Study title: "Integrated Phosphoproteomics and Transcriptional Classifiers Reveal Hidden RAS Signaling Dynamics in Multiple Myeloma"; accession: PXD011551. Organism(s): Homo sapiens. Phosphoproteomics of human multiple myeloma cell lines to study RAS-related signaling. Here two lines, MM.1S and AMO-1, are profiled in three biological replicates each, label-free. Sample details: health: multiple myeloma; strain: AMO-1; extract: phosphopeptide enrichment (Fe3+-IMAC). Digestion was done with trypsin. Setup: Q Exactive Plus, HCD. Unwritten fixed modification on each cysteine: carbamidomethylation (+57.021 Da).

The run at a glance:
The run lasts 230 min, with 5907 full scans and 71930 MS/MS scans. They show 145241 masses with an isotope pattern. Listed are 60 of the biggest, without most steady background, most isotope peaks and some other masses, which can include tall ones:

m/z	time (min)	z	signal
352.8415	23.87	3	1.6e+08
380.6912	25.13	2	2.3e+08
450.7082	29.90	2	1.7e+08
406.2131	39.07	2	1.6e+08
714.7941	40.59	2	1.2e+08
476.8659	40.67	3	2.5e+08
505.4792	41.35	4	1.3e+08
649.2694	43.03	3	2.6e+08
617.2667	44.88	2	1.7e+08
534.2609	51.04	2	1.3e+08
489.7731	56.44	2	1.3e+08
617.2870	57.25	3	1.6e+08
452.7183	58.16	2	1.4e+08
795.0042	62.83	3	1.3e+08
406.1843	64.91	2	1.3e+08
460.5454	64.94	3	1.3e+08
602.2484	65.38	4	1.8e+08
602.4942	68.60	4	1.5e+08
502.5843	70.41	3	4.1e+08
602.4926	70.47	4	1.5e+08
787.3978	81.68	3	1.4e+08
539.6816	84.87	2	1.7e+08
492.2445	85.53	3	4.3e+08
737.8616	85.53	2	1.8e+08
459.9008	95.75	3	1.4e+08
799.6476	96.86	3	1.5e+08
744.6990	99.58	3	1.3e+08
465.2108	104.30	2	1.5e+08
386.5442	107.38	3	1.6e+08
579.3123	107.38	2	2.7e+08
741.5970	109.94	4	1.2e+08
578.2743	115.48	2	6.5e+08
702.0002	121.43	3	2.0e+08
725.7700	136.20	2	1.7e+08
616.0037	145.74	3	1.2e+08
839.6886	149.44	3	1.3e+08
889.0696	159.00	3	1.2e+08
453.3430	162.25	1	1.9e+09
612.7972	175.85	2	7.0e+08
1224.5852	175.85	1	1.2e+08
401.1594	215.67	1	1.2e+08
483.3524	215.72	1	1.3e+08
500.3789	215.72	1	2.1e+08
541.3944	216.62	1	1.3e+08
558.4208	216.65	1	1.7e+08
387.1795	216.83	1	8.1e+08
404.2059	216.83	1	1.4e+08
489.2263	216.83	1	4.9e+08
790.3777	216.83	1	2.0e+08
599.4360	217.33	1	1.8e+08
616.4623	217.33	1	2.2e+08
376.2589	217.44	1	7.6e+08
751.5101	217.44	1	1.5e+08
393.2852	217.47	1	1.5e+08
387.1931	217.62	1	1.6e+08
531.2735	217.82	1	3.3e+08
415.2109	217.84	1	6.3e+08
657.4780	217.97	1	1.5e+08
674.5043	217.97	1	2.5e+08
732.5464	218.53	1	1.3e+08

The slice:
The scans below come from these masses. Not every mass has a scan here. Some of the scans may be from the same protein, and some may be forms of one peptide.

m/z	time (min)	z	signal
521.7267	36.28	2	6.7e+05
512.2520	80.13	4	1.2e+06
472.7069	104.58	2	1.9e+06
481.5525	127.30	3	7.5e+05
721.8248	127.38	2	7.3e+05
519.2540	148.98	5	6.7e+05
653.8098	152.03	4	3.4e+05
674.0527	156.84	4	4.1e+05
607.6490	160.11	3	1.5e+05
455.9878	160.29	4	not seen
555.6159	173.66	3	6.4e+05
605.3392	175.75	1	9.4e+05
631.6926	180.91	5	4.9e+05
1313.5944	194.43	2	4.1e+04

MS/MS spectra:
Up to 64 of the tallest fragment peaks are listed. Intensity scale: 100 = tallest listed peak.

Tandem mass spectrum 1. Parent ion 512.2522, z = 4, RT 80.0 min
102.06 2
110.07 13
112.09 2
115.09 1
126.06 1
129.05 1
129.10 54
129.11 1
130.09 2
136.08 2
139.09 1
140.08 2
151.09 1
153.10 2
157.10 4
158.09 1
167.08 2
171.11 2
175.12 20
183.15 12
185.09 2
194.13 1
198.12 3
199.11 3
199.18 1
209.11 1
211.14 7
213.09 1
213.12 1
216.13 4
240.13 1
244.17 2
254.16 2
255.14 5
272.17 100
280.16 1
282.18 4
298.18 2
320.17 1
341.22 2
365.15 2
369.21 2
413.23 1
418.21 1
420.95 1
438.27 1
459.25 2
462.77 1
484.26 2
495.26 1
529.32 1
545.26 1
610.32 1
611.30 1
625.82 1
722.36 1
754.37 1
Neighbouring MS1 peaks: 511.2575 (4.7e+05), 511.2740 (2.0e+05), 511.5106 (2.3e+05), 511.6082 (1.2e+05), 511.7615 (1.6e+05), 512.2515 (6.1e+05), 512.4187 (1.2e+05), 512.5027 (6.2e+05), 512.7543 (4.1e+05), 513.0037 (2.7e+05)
Interpreted peaks: 175.12 [y1 +R], 272.17 [y2 +P], 484.26 [y4 +PD], 216.13 [b2 +KS], 157.10 [b3²⁺ +P], 158.09 [y1-NH3], 254.16 [y2-H2O], 255.14 [y2-NH3], 198.12 [b2-H2O], 199.11 [b2-NH3], 418.21 [b8-NH3²⁺], 167.08 [int(SP-H2O)], 183.15 [int(PL-CO)], 185.09 [int(SP)], 209.11 [int(HA)], 211.14 [int(PL)], 213.09 [int(PD)], 280.16 [int(SPL-H2O)], 282.18 [int(PLA)], 298.18 [int(SPL)], 369.21 [int(SPLA)], 110.07 [H immonium], 112.09 [R-NH3 immonium], 129.11 [R immonium]
First choice: KSPLAMSHASGVKTS(ph)PDPR - 55%; alternatively KSPLAMS(ph)HASGVKTSPDPR - 10%; alternatively KSPLAMSHAS(ph)GVKTSPDPR - 10%; alternatively KSPLAMSHASGVKT(ph)SPDPR - 10%
The fragments leave the site open.
Protein: Lysine-rich nucleolar protein 1 (KNOP1, Q1ED39)

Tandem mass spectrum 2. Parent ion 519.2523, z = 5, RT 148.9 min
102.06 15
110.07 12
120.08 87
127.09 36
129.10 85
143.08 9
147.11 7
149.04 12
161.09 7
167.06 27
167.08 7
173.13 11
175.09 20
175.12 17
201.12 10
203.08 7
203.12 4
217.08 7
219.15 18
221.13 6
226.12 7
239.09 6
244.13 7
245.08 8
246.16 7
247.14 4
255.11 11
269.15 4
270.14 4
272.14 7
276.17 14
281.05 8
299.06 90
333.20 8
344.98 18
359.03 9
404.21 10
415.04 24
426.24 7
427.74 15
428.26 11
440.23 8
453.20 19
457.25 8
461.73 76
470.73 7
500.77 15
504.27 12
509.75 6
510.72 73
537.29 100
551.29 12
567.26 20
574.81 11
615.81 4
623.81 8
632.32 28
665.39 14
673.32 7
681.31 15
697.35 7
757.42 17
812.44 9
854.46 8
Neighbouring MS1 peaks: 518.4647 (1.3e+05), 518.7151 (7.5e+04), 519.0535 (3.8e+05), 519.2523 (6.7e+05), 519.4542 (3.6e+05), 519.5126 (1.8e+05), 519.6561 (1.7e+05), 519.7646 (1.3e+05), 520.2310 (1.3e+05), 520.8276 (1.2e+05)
Interpreted peaks: 175.12 [y1 +R], 246.16 [y2 +A], 440.23 [y4 +GH], 537.29 [y5 +P], 269.15 [y5²⁺], 665.39 [y6 +K], 333.20 [y6²⁺], 812.44 [y7 +F], 457.25 [y8²⁺ +T], 500.77 [y9²⁺ +S], 551.29 [y10²⁺ +T], 615.81 [y11²⁺ +E], 673.32 [y12²⁺ +D], 272.14 [b2 +DR], 453.20 [b7²⁺], 510.72 [b8²⁺ +D], 567.26 [b9²⁺ +L], 681.31 [b11²⁺ +LD], 255.11 [b2-NH3], 404.21 [b7-H3PO4²⁺], 461.73 [b8-H3PO4²⁺], 574.81 [b10-H3PO4²⁺], 632.32 [b11-H3PO4²⁺], 217.08 [int(DE-CO)], 245.08 [int(DE)], 276.17 [int(FK)], 102.06 [E immonium], 110.07 [H immonium], 120.08 [F immonium]
First choice: DRPRS(ph)VNDLLDETSTFKPGHAR via the M+1 peak - 99%
Protein: Pleckstrin homology domain-containing family M member 3 (PLEKHM3, Q6ZWE6)

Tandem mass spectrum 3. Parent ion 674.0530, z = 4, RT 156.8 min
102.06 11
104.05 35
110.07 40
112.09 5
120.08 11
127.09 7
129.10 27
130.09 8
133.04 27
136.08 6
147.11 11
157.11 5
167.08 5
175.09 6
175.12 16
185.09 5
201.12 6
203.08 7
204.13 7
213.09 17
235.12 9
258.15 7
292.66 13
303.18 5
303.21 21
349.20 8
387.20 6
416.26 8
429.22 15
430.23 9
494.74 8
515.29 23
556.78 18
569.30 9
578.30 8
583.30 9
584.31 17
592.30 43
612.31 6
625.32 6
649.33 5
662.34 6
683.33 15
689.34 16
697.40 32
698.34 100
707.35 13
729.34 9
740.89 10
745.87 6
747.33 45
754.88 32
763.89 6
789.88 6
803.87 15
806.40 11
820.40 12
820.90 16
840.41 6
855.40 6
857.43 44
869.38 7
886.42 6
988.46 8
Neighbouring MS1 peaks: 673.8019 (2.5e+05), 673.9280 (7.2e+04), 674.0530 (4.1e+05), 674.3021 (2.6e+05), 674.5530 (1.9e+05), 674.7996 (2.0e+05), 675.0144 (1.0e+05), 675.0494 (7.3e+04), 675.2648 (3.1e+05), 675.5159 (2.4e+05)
Interpreted peaks: 147.11 [y1 +K], 303.21 [y2 +R], 515.29 [y4 +PD], 258.15 [y4²⁺], 430.23 [b7²⁺], 747.33 [b13²⁺], 803.87 [b14²⁺ +L], 129.10 [y1-H2O], 130.09 [y1-NH3], 584.31 [y5-H3PO4], 292.66 [y5-H3PO4²⁺], 697.40 [y6-H3PO4], 349.20 [y6-H3PO4²⁺], 857.43 [y7-H3PO4], 429.22 [y7-H3PO4²⁺], 988.46 [y8-H3PO4], 494.74 [y8-H3PO4²⁺], 556.78 [b10-H3PO4²⁺], 592.30 [b11-H3PO4²⁺], 698.34 [b13-H3PO4²⁺], 754.88 [b14-H3PO4²⁺], 820.40 [b15-H3PO4²⁺], 167.08 [int(PS-H2O)], 185.09 [int(PS)], 213.09 [int(PD)], 102.06 [E immonium], 104.05 [M immonium], 112.09 [R-NH3 immonium], 120.08 [F immonium], 133.04 [C(cam) immonium], 820.90 [b15-H3PO4²⁺ isotope]
First choice: REAFAQRPSS(ph)APDLMCLS(ph)PDRK via the M+1 peak - 60%; alternatively REAFAQRPS(ph)SAPDLMCLS(ph)PDRK via the M+1 peak - 35%
The fragments leave the site open.
Protein: M-phase inducer phosphatase 2 (CDC25B, P30305)

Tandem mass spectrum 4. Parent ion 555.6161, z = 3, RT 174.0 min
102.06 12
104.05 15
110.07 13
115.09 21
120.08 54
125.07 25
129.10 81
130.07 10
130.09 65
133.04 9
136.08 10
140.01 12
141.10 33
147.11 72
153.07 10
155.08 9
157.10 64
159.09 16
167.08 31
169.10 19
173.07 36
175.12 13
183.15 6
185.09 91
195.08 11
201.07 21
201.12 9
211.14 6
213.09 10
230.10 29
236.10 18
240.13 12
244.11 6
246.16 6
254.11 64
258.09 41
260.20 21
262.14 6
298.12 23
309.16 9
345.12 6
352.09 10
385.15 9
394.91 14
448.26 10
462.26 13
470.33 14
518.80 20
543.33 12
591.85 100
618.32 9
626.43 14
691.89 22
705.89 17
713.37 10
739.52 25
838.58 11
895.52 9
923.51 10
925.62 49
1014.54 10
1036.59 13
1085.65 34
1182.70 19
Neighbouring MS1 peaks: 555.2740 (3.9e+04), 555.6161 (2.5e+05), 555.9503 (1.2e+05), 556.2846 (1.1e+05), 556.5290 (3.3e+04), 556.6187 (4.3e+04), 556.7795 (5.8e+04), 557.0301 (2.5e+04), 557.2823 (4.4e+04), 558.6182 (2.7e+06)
Interpreted peaks: 147.11 [y1 +K], 260.20 [y2 +L], 470.33 [y4 +PI], 626.43 [y5 +R], 739.52 [y6 +I], 838.58 [y7 +V], 925.62 [y8 +S], 1085.65 [y9 +C], 543.33 [y9²⁺], 1182.70 [y10 +P], 591.85 [y10²⁺], 185.09 [b2 +SP], 352.09 [b3 +S(ph)], 129.10 [y1-H2O], 130.09 [y1-NH3], 691.89 [y12-H3PO4²⁺], 167.08 [b2-H2O], 254.11 [b3-H3PO4], 385.15 [b4-H3PO4], 157.10 [a2], 183.15 [int(PI-CO)], 211.14 [int(PI)], 230.10 [int(PC-CO)], 258.09 [int(PC)], 345.12 [int(PCS)], 713.37 [int(PCSVIR)], 104.05 [M immonium], 133.04 [C(cam) immonium]
First choice: SPS(ph)MPCSVIRPILK - 75%; alternatively S(ph)PSMPCSVIRPILK - 20%
The fragments leave the site open.
Protein: M-phase inducer phosphatase 2 (CDC25B, P30305)

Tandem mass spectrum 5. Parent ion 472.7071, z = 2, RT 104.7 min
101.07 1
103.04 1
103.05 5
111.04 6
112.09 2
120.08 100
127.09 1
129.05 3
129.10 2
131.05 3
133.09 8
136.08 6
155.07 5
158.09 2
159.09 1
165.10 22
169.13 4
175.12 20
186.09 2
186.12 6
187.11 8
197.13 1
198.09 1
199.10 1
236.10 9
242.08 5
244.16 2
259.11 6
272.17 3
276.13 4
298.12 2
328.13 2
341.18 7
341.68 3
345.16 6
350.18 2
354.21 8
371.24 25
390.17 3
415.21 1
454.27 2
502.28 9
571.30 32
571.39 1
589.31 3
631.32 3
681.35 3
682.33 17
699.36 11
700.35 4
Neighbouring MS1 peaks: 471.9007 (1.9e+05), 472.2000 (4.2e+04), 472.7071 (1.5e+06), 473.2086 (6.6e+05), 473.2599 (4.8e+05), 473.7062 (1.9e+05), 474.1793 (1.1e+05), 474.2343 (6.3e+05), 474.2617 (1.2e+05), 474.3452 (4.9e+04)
Interpreted peaks: 175.12 [y1 +R], 371.24 [y3 +PV], 502.28 [y4 +M], 276.13 [b2 +FQ], 158.09 [y1-NH3], 354.21 [y3-NH3], 571.30 [y5-H3PO4], 699.36 [y6-H3PO4], 350.18 [y6-H3PO4²⁺], 390.17 [y6-H2O²⁺], 259.11 [b2-NH3], 345.16 [b3-H3PO4], 169.13 [int(PV-CO)], 197.13 [int(PV)], 101.07 [Q immonium], 112.09 [R-NH3 immonium], 120.08 [F immonium]
First choice: FQS(ph)MPVR - 99%
Protein: M-phase inducer phosphatase 2 (CDC25B, P30305)

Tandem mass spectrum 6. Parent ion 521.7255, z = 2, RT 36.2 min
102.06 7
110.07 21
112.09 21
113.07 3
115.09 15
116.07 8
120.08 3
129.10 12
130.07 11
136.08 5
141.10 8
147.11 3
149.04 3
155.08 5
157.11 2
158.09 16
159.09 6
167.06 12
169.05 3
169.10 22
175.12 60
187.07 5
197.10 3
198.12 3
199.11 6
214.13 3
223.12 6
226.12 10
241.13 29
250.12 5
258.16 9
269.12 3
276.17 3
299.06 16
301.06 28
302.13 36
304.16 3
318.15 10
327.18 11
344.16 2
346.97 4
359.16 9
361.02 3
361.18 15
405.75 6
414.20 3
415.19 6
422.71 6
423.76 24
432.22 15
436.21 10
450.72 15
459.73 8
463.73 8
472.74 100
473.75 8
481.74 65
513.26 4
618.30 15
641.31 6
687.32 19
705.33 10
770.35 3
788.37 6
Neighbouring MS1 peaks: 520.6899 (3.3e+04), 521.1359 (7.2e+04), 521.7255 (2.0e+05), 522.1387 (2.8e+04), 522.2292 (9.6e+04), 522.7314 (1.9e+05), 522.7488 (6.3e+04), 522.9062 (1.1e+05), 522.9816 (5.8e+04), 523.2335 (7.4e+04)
Interpreted peaks: 175.12 [y1 +R], 304.16 [y2 +E], 361.18 [y3 +G], 432.22 [y4 +A], 618.30 [y5 +W], 258.16 [b2 +TR], 157.11 [y1-H2O], 158.09 [y1-NH3], 344.16 [y3-NH3], 415.19 [y4-NH3], 687.32 [y6-H3PO4], 241.13 [b2-NH3], 327.18 [b3-H3PO4], 641.31 [b6-H3PO4], 770.35 [b7-H3PO4], 472.74 [precursor-H3PO4²⁺], 102.06 [E immonium], 112.09 [R-NH3 immonium], 159.09 [W immonium]
First choice: TRS(ph)WAGER - 98%
Protein: M-phase inducer phosphatase 2 (CDC25B, P30305)

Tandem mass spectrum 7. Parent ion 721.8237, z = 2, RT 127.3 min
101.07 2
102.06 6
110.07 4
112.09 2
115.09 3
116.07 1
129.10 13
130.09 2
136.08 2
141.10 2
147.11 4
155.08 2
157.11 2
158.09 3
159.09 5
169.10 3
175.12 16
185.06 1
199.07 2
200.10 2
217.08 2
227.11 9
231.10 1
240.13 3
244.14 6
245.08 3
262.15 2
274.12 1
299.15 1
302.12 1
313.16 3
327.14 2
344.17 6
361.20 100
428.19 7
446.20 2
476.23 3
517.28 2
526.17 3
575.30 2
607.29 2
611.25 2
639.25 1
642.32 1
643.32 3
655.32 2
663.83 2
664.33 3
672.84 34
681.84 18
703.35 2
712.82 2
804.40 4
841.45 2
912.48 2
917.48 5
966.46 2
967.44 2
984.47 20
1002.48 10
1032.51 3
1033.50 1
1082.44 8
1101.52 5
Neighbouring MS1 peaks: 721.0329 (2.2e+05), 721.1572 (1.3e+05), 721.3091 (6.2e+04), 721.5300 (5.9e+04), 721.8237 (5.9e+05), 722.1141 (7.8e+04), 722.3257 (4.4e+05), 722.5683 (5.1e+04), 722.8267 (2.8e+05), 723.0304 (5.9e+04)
Interpreted peaks: 175.12 [y1 +R], 361.20 [y2 +W], 476.23 [y3 +D], 575.30 [y4 +V], 703.35 [y5 +Q], 804.40 [y6 +T], 917.48 [y7 +I], 1032.51 [y8 +D], 244.14 [b2 +SR], 526.17 [b4 +S(ph)D], 639.25 [b5 +I], 1082.44 [b9], 157.11 [y1-H2O], 158.09 [y1-NH3], 344.17 [y2-NH3], 1101.52 [y9-H3PO4], 227.11 [b2-NH3], 313.16 [b3-H3PO4], 428.19 [b4-H3PO4], 642.32 [b6-H3PO4], 984.47 [b9-H3PO4], 672.84 [precursor-H3PO4²⁺], 712.82 [precursor-H2O²⁺], 274.12 [int(DW-CO)], 302.12 [int(DW)], 101.07 [Q immonium], 112.09 [R-NH3 immonium], 159.09 [W immonium]
First choice: SRS(ph)DITQVDWR - 99%
Protein: Pleckstrin homology domain-containing family M member 3 (PLEKHM3, Q6ZWE6)

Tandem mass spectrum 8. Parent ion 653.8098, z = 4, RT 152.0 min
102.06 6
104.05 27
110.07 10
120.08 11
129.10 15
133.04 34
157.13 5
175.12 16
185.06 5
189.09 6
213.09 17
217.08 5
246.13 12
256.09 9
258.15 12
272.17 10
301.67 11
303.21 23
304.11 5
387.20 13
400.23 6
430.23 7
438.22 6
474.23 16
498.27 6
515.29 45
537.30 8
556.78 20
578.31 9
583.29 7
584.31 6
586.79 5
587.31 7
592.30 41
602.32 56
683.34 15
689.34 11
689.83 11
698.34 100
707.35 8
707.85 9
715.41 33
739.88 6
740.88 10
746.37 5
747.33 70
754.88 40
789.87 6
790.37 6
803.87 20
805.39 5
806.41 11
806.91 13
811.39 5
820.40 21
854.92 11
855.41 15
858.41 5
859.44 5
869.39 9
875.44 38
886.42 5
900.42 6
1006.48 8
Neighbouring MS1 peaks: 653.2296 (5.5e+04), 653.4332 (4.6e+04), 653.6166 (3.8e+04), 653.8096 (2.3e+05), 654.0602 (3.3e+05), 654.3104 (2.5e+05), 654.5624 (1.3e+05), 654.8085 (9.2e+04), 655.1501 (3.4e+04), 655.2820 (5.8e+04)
Interpreted peaks: 303.21 [y2 +RK], 515.29 [y4 +PD], 258.15 [y4²⁺], 602.32 [y5 +S], 301.67 [y5²⁺], 715.41 [y6 +L], 875.44 [y7 +C], 438.22 [y7²⁺], 1006.48 [y8 +M], 430.23 [b7²⁺], 747.33 [b13²⁺], 803.87 [b14²⁺ +L], 869.39 [b15²⁺ +M], 129.10 [y1-H2O], 400.23 [y3-H2O], 498.27 [y4-NH3], 858.41 [y7-NH3], 556.78 [b10-H3PO4²⁺], 592.30 [b11-H3PO4²⁺], 698.34 [b13-H3PO4²⁺], 754.88 [b14-H3PO4²⁺], 820.40 [b15-H3PO4²⁺], 900.42 [b16-H3PO4²⁺], 213.09 [int(PD)], 102.06 [E immonium], 104.05 [M immonium], 120.08 [F immonium], 133.04 [C(cam) immonium]
First choice: REAFAQRPSS(ph)APDLMCLSPDRK - 50%; alternatively REAFAQRPS(ph)SAPDLMCLSPDRK - 40%
The fragments leave the site open.
Protein: M-phase inducer phosphatase 2 (CDC25B, P30305)

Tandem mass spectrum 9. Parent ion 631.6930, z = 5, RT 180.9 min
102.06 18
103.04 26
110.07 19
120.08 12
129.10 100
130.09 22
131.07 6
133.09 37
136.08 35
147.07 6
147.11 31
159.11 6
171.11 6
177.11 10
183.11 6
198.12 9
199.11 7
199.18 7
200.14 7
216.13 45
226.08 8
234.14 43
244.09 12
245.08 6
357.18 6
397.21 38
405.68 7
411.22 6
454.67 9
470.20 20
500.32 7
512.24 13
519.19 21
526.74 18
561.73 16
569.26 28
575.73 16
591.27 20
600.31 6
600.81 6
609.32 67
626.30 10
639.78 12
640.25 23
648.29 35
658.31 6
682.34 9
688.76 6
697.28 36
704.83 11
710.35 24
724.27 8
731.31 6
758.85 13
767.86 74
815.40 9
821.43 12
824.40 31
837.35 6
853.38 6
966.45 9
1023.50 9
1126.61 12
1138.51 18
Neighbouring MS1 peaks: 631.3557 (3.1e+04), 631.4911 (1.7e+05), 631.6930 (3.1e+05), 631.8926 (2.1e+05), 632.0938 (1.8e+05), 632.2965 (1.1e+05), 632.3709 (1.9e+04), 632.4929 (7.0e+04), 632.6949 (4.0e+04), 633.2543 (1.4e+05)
Interpreted peaks: 147.11 [y1 +K], 234.14 [y2 +S], 397.21 [y3 +Y], 199.11 [y3²⁺], 569.26 [y5 +GD], 682.34 [y6 +I], 609.32 [y10²⁺], 710.35 [y12²⁺ +SD], 767.86 [y13²⁺ +D], 824.40 [y14²⁺ +L], 454.67 [b7²⁺], 519.19 [b8²⁺ +E], 575.73 [b9²⁺ +I], 640.25 [b10²⁺ +E], 697.28 [b11²⁺ +N], 129.10 [y1-H2O], 130.09 [y1-NH3], 216.13 [y2-H2O], 600.31 [y10-H2O²⁺], 600.81 [y10-NH3²⁺], 658.31 [y11-NH3²⁺], 758.85 [y13-H2O²⁺], 815.40 [y14-H2O²⁺], 198.12 [b2-H3PO4], 405.68 [b7-H3PO4²⁺], 470.20 [b8-H3PO4²⁺], 526.74 [b9-H3PO4²⁺], 591.27 [b10-H3PO4²⁺], 648.29 [b11-H3PO4²⁺], 688.76 [b11-NH3²⁺], 704.83 [b12-H3PO4²⁺], 171.11 [int(IG)], 226.08 [int(EN-H2O)], 244.09 [int(EN)], 245.08 [int(DE)], 357.18 [int(IEN)], 102.06 [E immonium], 110.07 [H immonium], 136.08 [Y immonium]
First choice: S(ph)KSLCHDEIENLLDSDHRELIGDYSK via the M+1 peak - 50%; alternatively SKS(ph)LCHDEIENLLDSDHRELIGDYSK via the M+1 peak - 50%
The fragments leave the site open.
Protein: M-phase inducer phosphatase 2 (CDC25B, P30305)

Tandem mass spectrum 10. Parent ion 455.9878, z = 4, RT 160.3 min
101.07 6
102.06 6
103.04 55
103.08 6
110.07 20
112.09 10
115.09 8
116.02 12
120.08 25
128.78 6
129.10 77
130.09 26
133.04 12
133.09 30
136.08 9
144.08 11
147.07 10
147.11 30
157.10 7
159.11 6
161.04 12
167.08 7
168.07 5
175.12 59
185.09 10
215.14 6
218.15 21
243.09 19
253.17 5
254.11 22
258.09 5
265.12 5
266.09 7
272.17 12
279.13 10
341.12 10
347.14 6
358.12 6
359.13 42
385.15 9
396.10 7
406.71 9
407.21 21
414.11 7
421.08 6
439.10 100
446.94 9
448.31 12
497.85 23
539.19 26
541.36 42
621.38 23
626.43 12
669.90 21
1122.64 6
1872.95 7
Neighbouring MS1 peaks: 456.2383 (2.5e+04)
Interpreted peaks: 175.12 [y1 +R], 626.43 [y5], 448.31 [y7²⁺ +IR], 497.85 [y8²⁺ +V], 541.36 [y9²⁺ +S], 621.38 [y10²⁺ +C], 669.90 [y11²⁺ +P], 446.94 [y11³⁺], 167.08 [b2-H3PO4], 254.11 [b3-H3PO4], 385.15 [b4-H3PO4], 112.09 [R-NH3 immonium], 133.04 [C(cam) immonium]
First choice: S(ph)PSMPCSVIRPILKR - 85%; alternatively SPS(ph)MPCSVIRPILKR - 15%
The fragments leave the site open.
Protein: M-phase inducer phosphatase 2 (CDC25B, P30305)

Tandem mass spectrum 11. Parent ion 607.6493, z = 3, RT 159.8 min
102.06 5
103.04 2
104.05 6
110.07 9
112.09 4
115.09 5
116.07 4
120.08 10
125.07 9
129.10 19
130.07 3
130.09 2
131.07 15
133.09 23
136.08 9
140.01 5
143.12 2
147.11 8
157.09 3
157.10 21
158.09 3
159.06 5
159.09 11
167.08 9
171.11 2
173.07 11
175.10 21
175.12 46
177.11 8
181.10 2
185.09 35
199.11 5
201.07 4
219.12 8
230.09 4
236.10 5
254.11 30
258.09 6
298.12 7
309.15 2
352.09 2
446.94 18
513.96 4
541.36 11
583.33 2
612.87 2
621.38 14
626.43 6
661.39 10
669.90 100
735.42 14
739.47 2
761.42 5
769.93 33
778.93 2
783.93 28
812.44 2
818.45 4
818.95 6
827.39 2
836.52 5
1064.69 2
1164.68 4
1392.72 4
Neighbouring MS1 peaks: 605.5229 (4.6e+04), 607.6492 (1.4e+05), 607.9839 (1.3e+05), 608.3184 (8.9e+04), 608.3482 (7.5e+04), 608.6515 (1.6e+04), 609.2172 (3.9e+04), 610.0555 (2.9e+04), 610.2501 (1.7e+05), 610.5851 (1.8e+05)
Same neutral mass as scan 10, in a different charge state and at about the same time. A modification may sit on another residue here, which would move the fragments between the two sites. Recurring here: scan 10's y1, y5, y9²⁺, y10²⁺ and y11²⁺.
Interpreted peaks: 175.12 [y1 +R], 626.43 [y5], 541.36 [y9²⁺], 621.38 [y10²⁺ +C], 669.90 [y11²⁺ +P], 735.42 [y12²⁺ +M], 185.09 [b2 +SP], 352.09 [b3 +S(ph)], 158.09 [y1-NH3], 1064.69 [y9-NH3], 612.87 [y10-NH3²⁺], 661.39 [y11-NH3²⁺], 769.93 [y13-H3PO4²⁺], 167.08 [b2-H2O], 254.11 [b3-H3PO4], 157.10 [a2], 230.09 [int(PC-CO)], 258.09 [int(PC)], 104.05 [M immonium], 112.09 [R-NH3 immonium]
First choice: SPS(ph)MPCSVIRPILKR - 80%; alternatively S(ph)PSMPCSVIRPILKR - 15%
The fragments leave the site open.
Protein: M-phase inducer phosphatase 2 (CDC25B, P30305)

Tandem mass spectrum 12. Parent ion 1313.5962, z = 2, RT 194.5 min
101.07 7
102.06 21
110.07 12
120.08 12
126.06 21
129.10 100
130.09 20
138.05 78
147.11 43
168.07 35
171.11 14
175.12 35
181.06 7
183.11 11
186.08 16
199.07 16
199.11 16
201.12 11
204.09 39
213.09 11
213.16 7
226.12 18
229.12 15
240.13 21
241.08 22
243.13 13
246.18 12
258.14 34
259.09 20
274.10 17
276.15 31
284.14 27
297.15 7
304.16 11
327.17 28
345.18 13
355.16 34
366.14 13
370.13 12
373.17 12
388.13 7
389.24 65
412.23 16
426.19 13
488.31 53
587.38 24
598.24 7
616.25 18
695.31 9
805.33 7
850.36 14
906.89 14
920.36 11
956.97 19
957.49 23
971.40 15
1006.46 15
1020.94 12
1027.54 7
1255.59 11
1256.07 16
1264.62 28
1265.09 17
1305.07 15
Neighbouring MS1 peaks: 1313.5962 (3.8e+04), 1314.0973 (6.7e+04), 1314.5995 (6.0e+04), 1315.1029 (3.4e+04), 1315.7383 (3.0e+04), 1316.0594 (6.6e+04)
Interpreted peaks: 147.11 [y1 +K], 276.15 [y2 +E], 389.24 [y3 +L], 488.31 [y4 +V], 587.38 [y5 +V], 373.17 [b4], 616.25 [b7 +AGD], 129.10 [y1-H2O], 130.09 [y1-NH3], 258.14 [y2-H2O], 956.97 [y16-H3PO4²⁺], 199.07 [b2-H2O], 355.16 [b4-H2O], 426.19 [b5-H2O], 598.24 [b7-H2O], 850.36 [b16-H3PO4²⁺], 906.89 [b17-H3PO4²⁺], 1020.94 [b19-H3PO4²⁺], 102.06 [a1], 345.18 [a4], 1264.62 [precursor-H3PO4²⁺], 1305.07 [precursor-NH3²⁺], 412.23 [int(PWK)]
First choice: ESGVAGDPWKEETDT(ph)DLEVVLEK - 50%; alternatively ESGVAGDPWKEET(ph)DTDLEVVLEK - 40%
The fragments leave the site open.
Protein: Lysine-rich nucleolar protein 1 (KNOP1, Q1ED39)

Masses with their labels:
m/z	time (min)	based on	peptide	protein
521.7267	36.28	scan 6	TRS(ph)WAGER	CDC25B
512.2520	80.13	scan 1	KSPLAMSHASGVKTS(ph)PDPR (site uncertain)	KNOP1
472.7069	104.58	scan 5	FQS(ph)MPVR	CDC25B
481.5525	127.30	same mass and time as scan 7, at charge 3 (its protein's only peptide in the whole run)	SRS(ph)DITQVDWR	PLEKHM3 (rests on one peptide)
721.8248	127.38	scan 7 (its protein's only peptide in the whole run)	SRS(ph)DITQVDWR	PLEKHM3 (rests on one peptide)
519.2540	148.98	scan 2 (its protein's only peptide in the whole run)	DRPRS(ph)VNDLLDETSTFKPGHAR via the M+1 peak	PLEKHM3 (rests on one peptide)
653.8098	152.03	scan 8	REAFAQRPSS(ph)APDLMCLSPDRK (site uncertain)	CDC25B
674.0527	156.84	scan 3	REAFAQRPSS(ph)APDLMCLS(ph)PDRK via the M+1 peak (site uncertain)	CDC25B
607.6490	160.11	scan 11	SPS(ph)MPCSVIRPILKR (site uncertain)	CDC25B
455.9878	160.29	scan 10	S(ph)PSMPCSVIRPILKR (site uncertain)	CDC25B
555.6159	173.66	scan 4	SPS(ph)MPCSVIRPILK (site uncertain)	CDC25B
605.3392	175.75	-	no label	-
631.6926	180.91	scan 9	S(ph)KSLCHDEIENLLDSDHRELIGDYSK via the M+1 peak (site uncertain)	CDC25B
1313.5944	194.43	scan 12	ESGVAGDPWKEETDT(ph)DLEVVLEK (site uncertain)	KNOP1

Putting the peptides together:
- Scans 1 and 12: 2 peptides of Lysine-rich nucleolar protein 1 (KNOP1, Q1ED39). These scans cover residues 118-136 and 296-318 of its 458 residues.
- Scans 2 and 7: 2 peptides of Pleckstrin homology domain-containing family M member 3 (PLEKHM3, Q6ZWE6). These scans cover residues 128-160 of its 761 residues.
- Scans 3, 4, 5, 6, 8, 9, 10 and 11: 6 peptides of M-phase inducer phosphatase 2 (CDC25B, P30305). These scans cover residues 149-155, 221-242, 321-335, 373-398 and 561-568 of its 580 residues.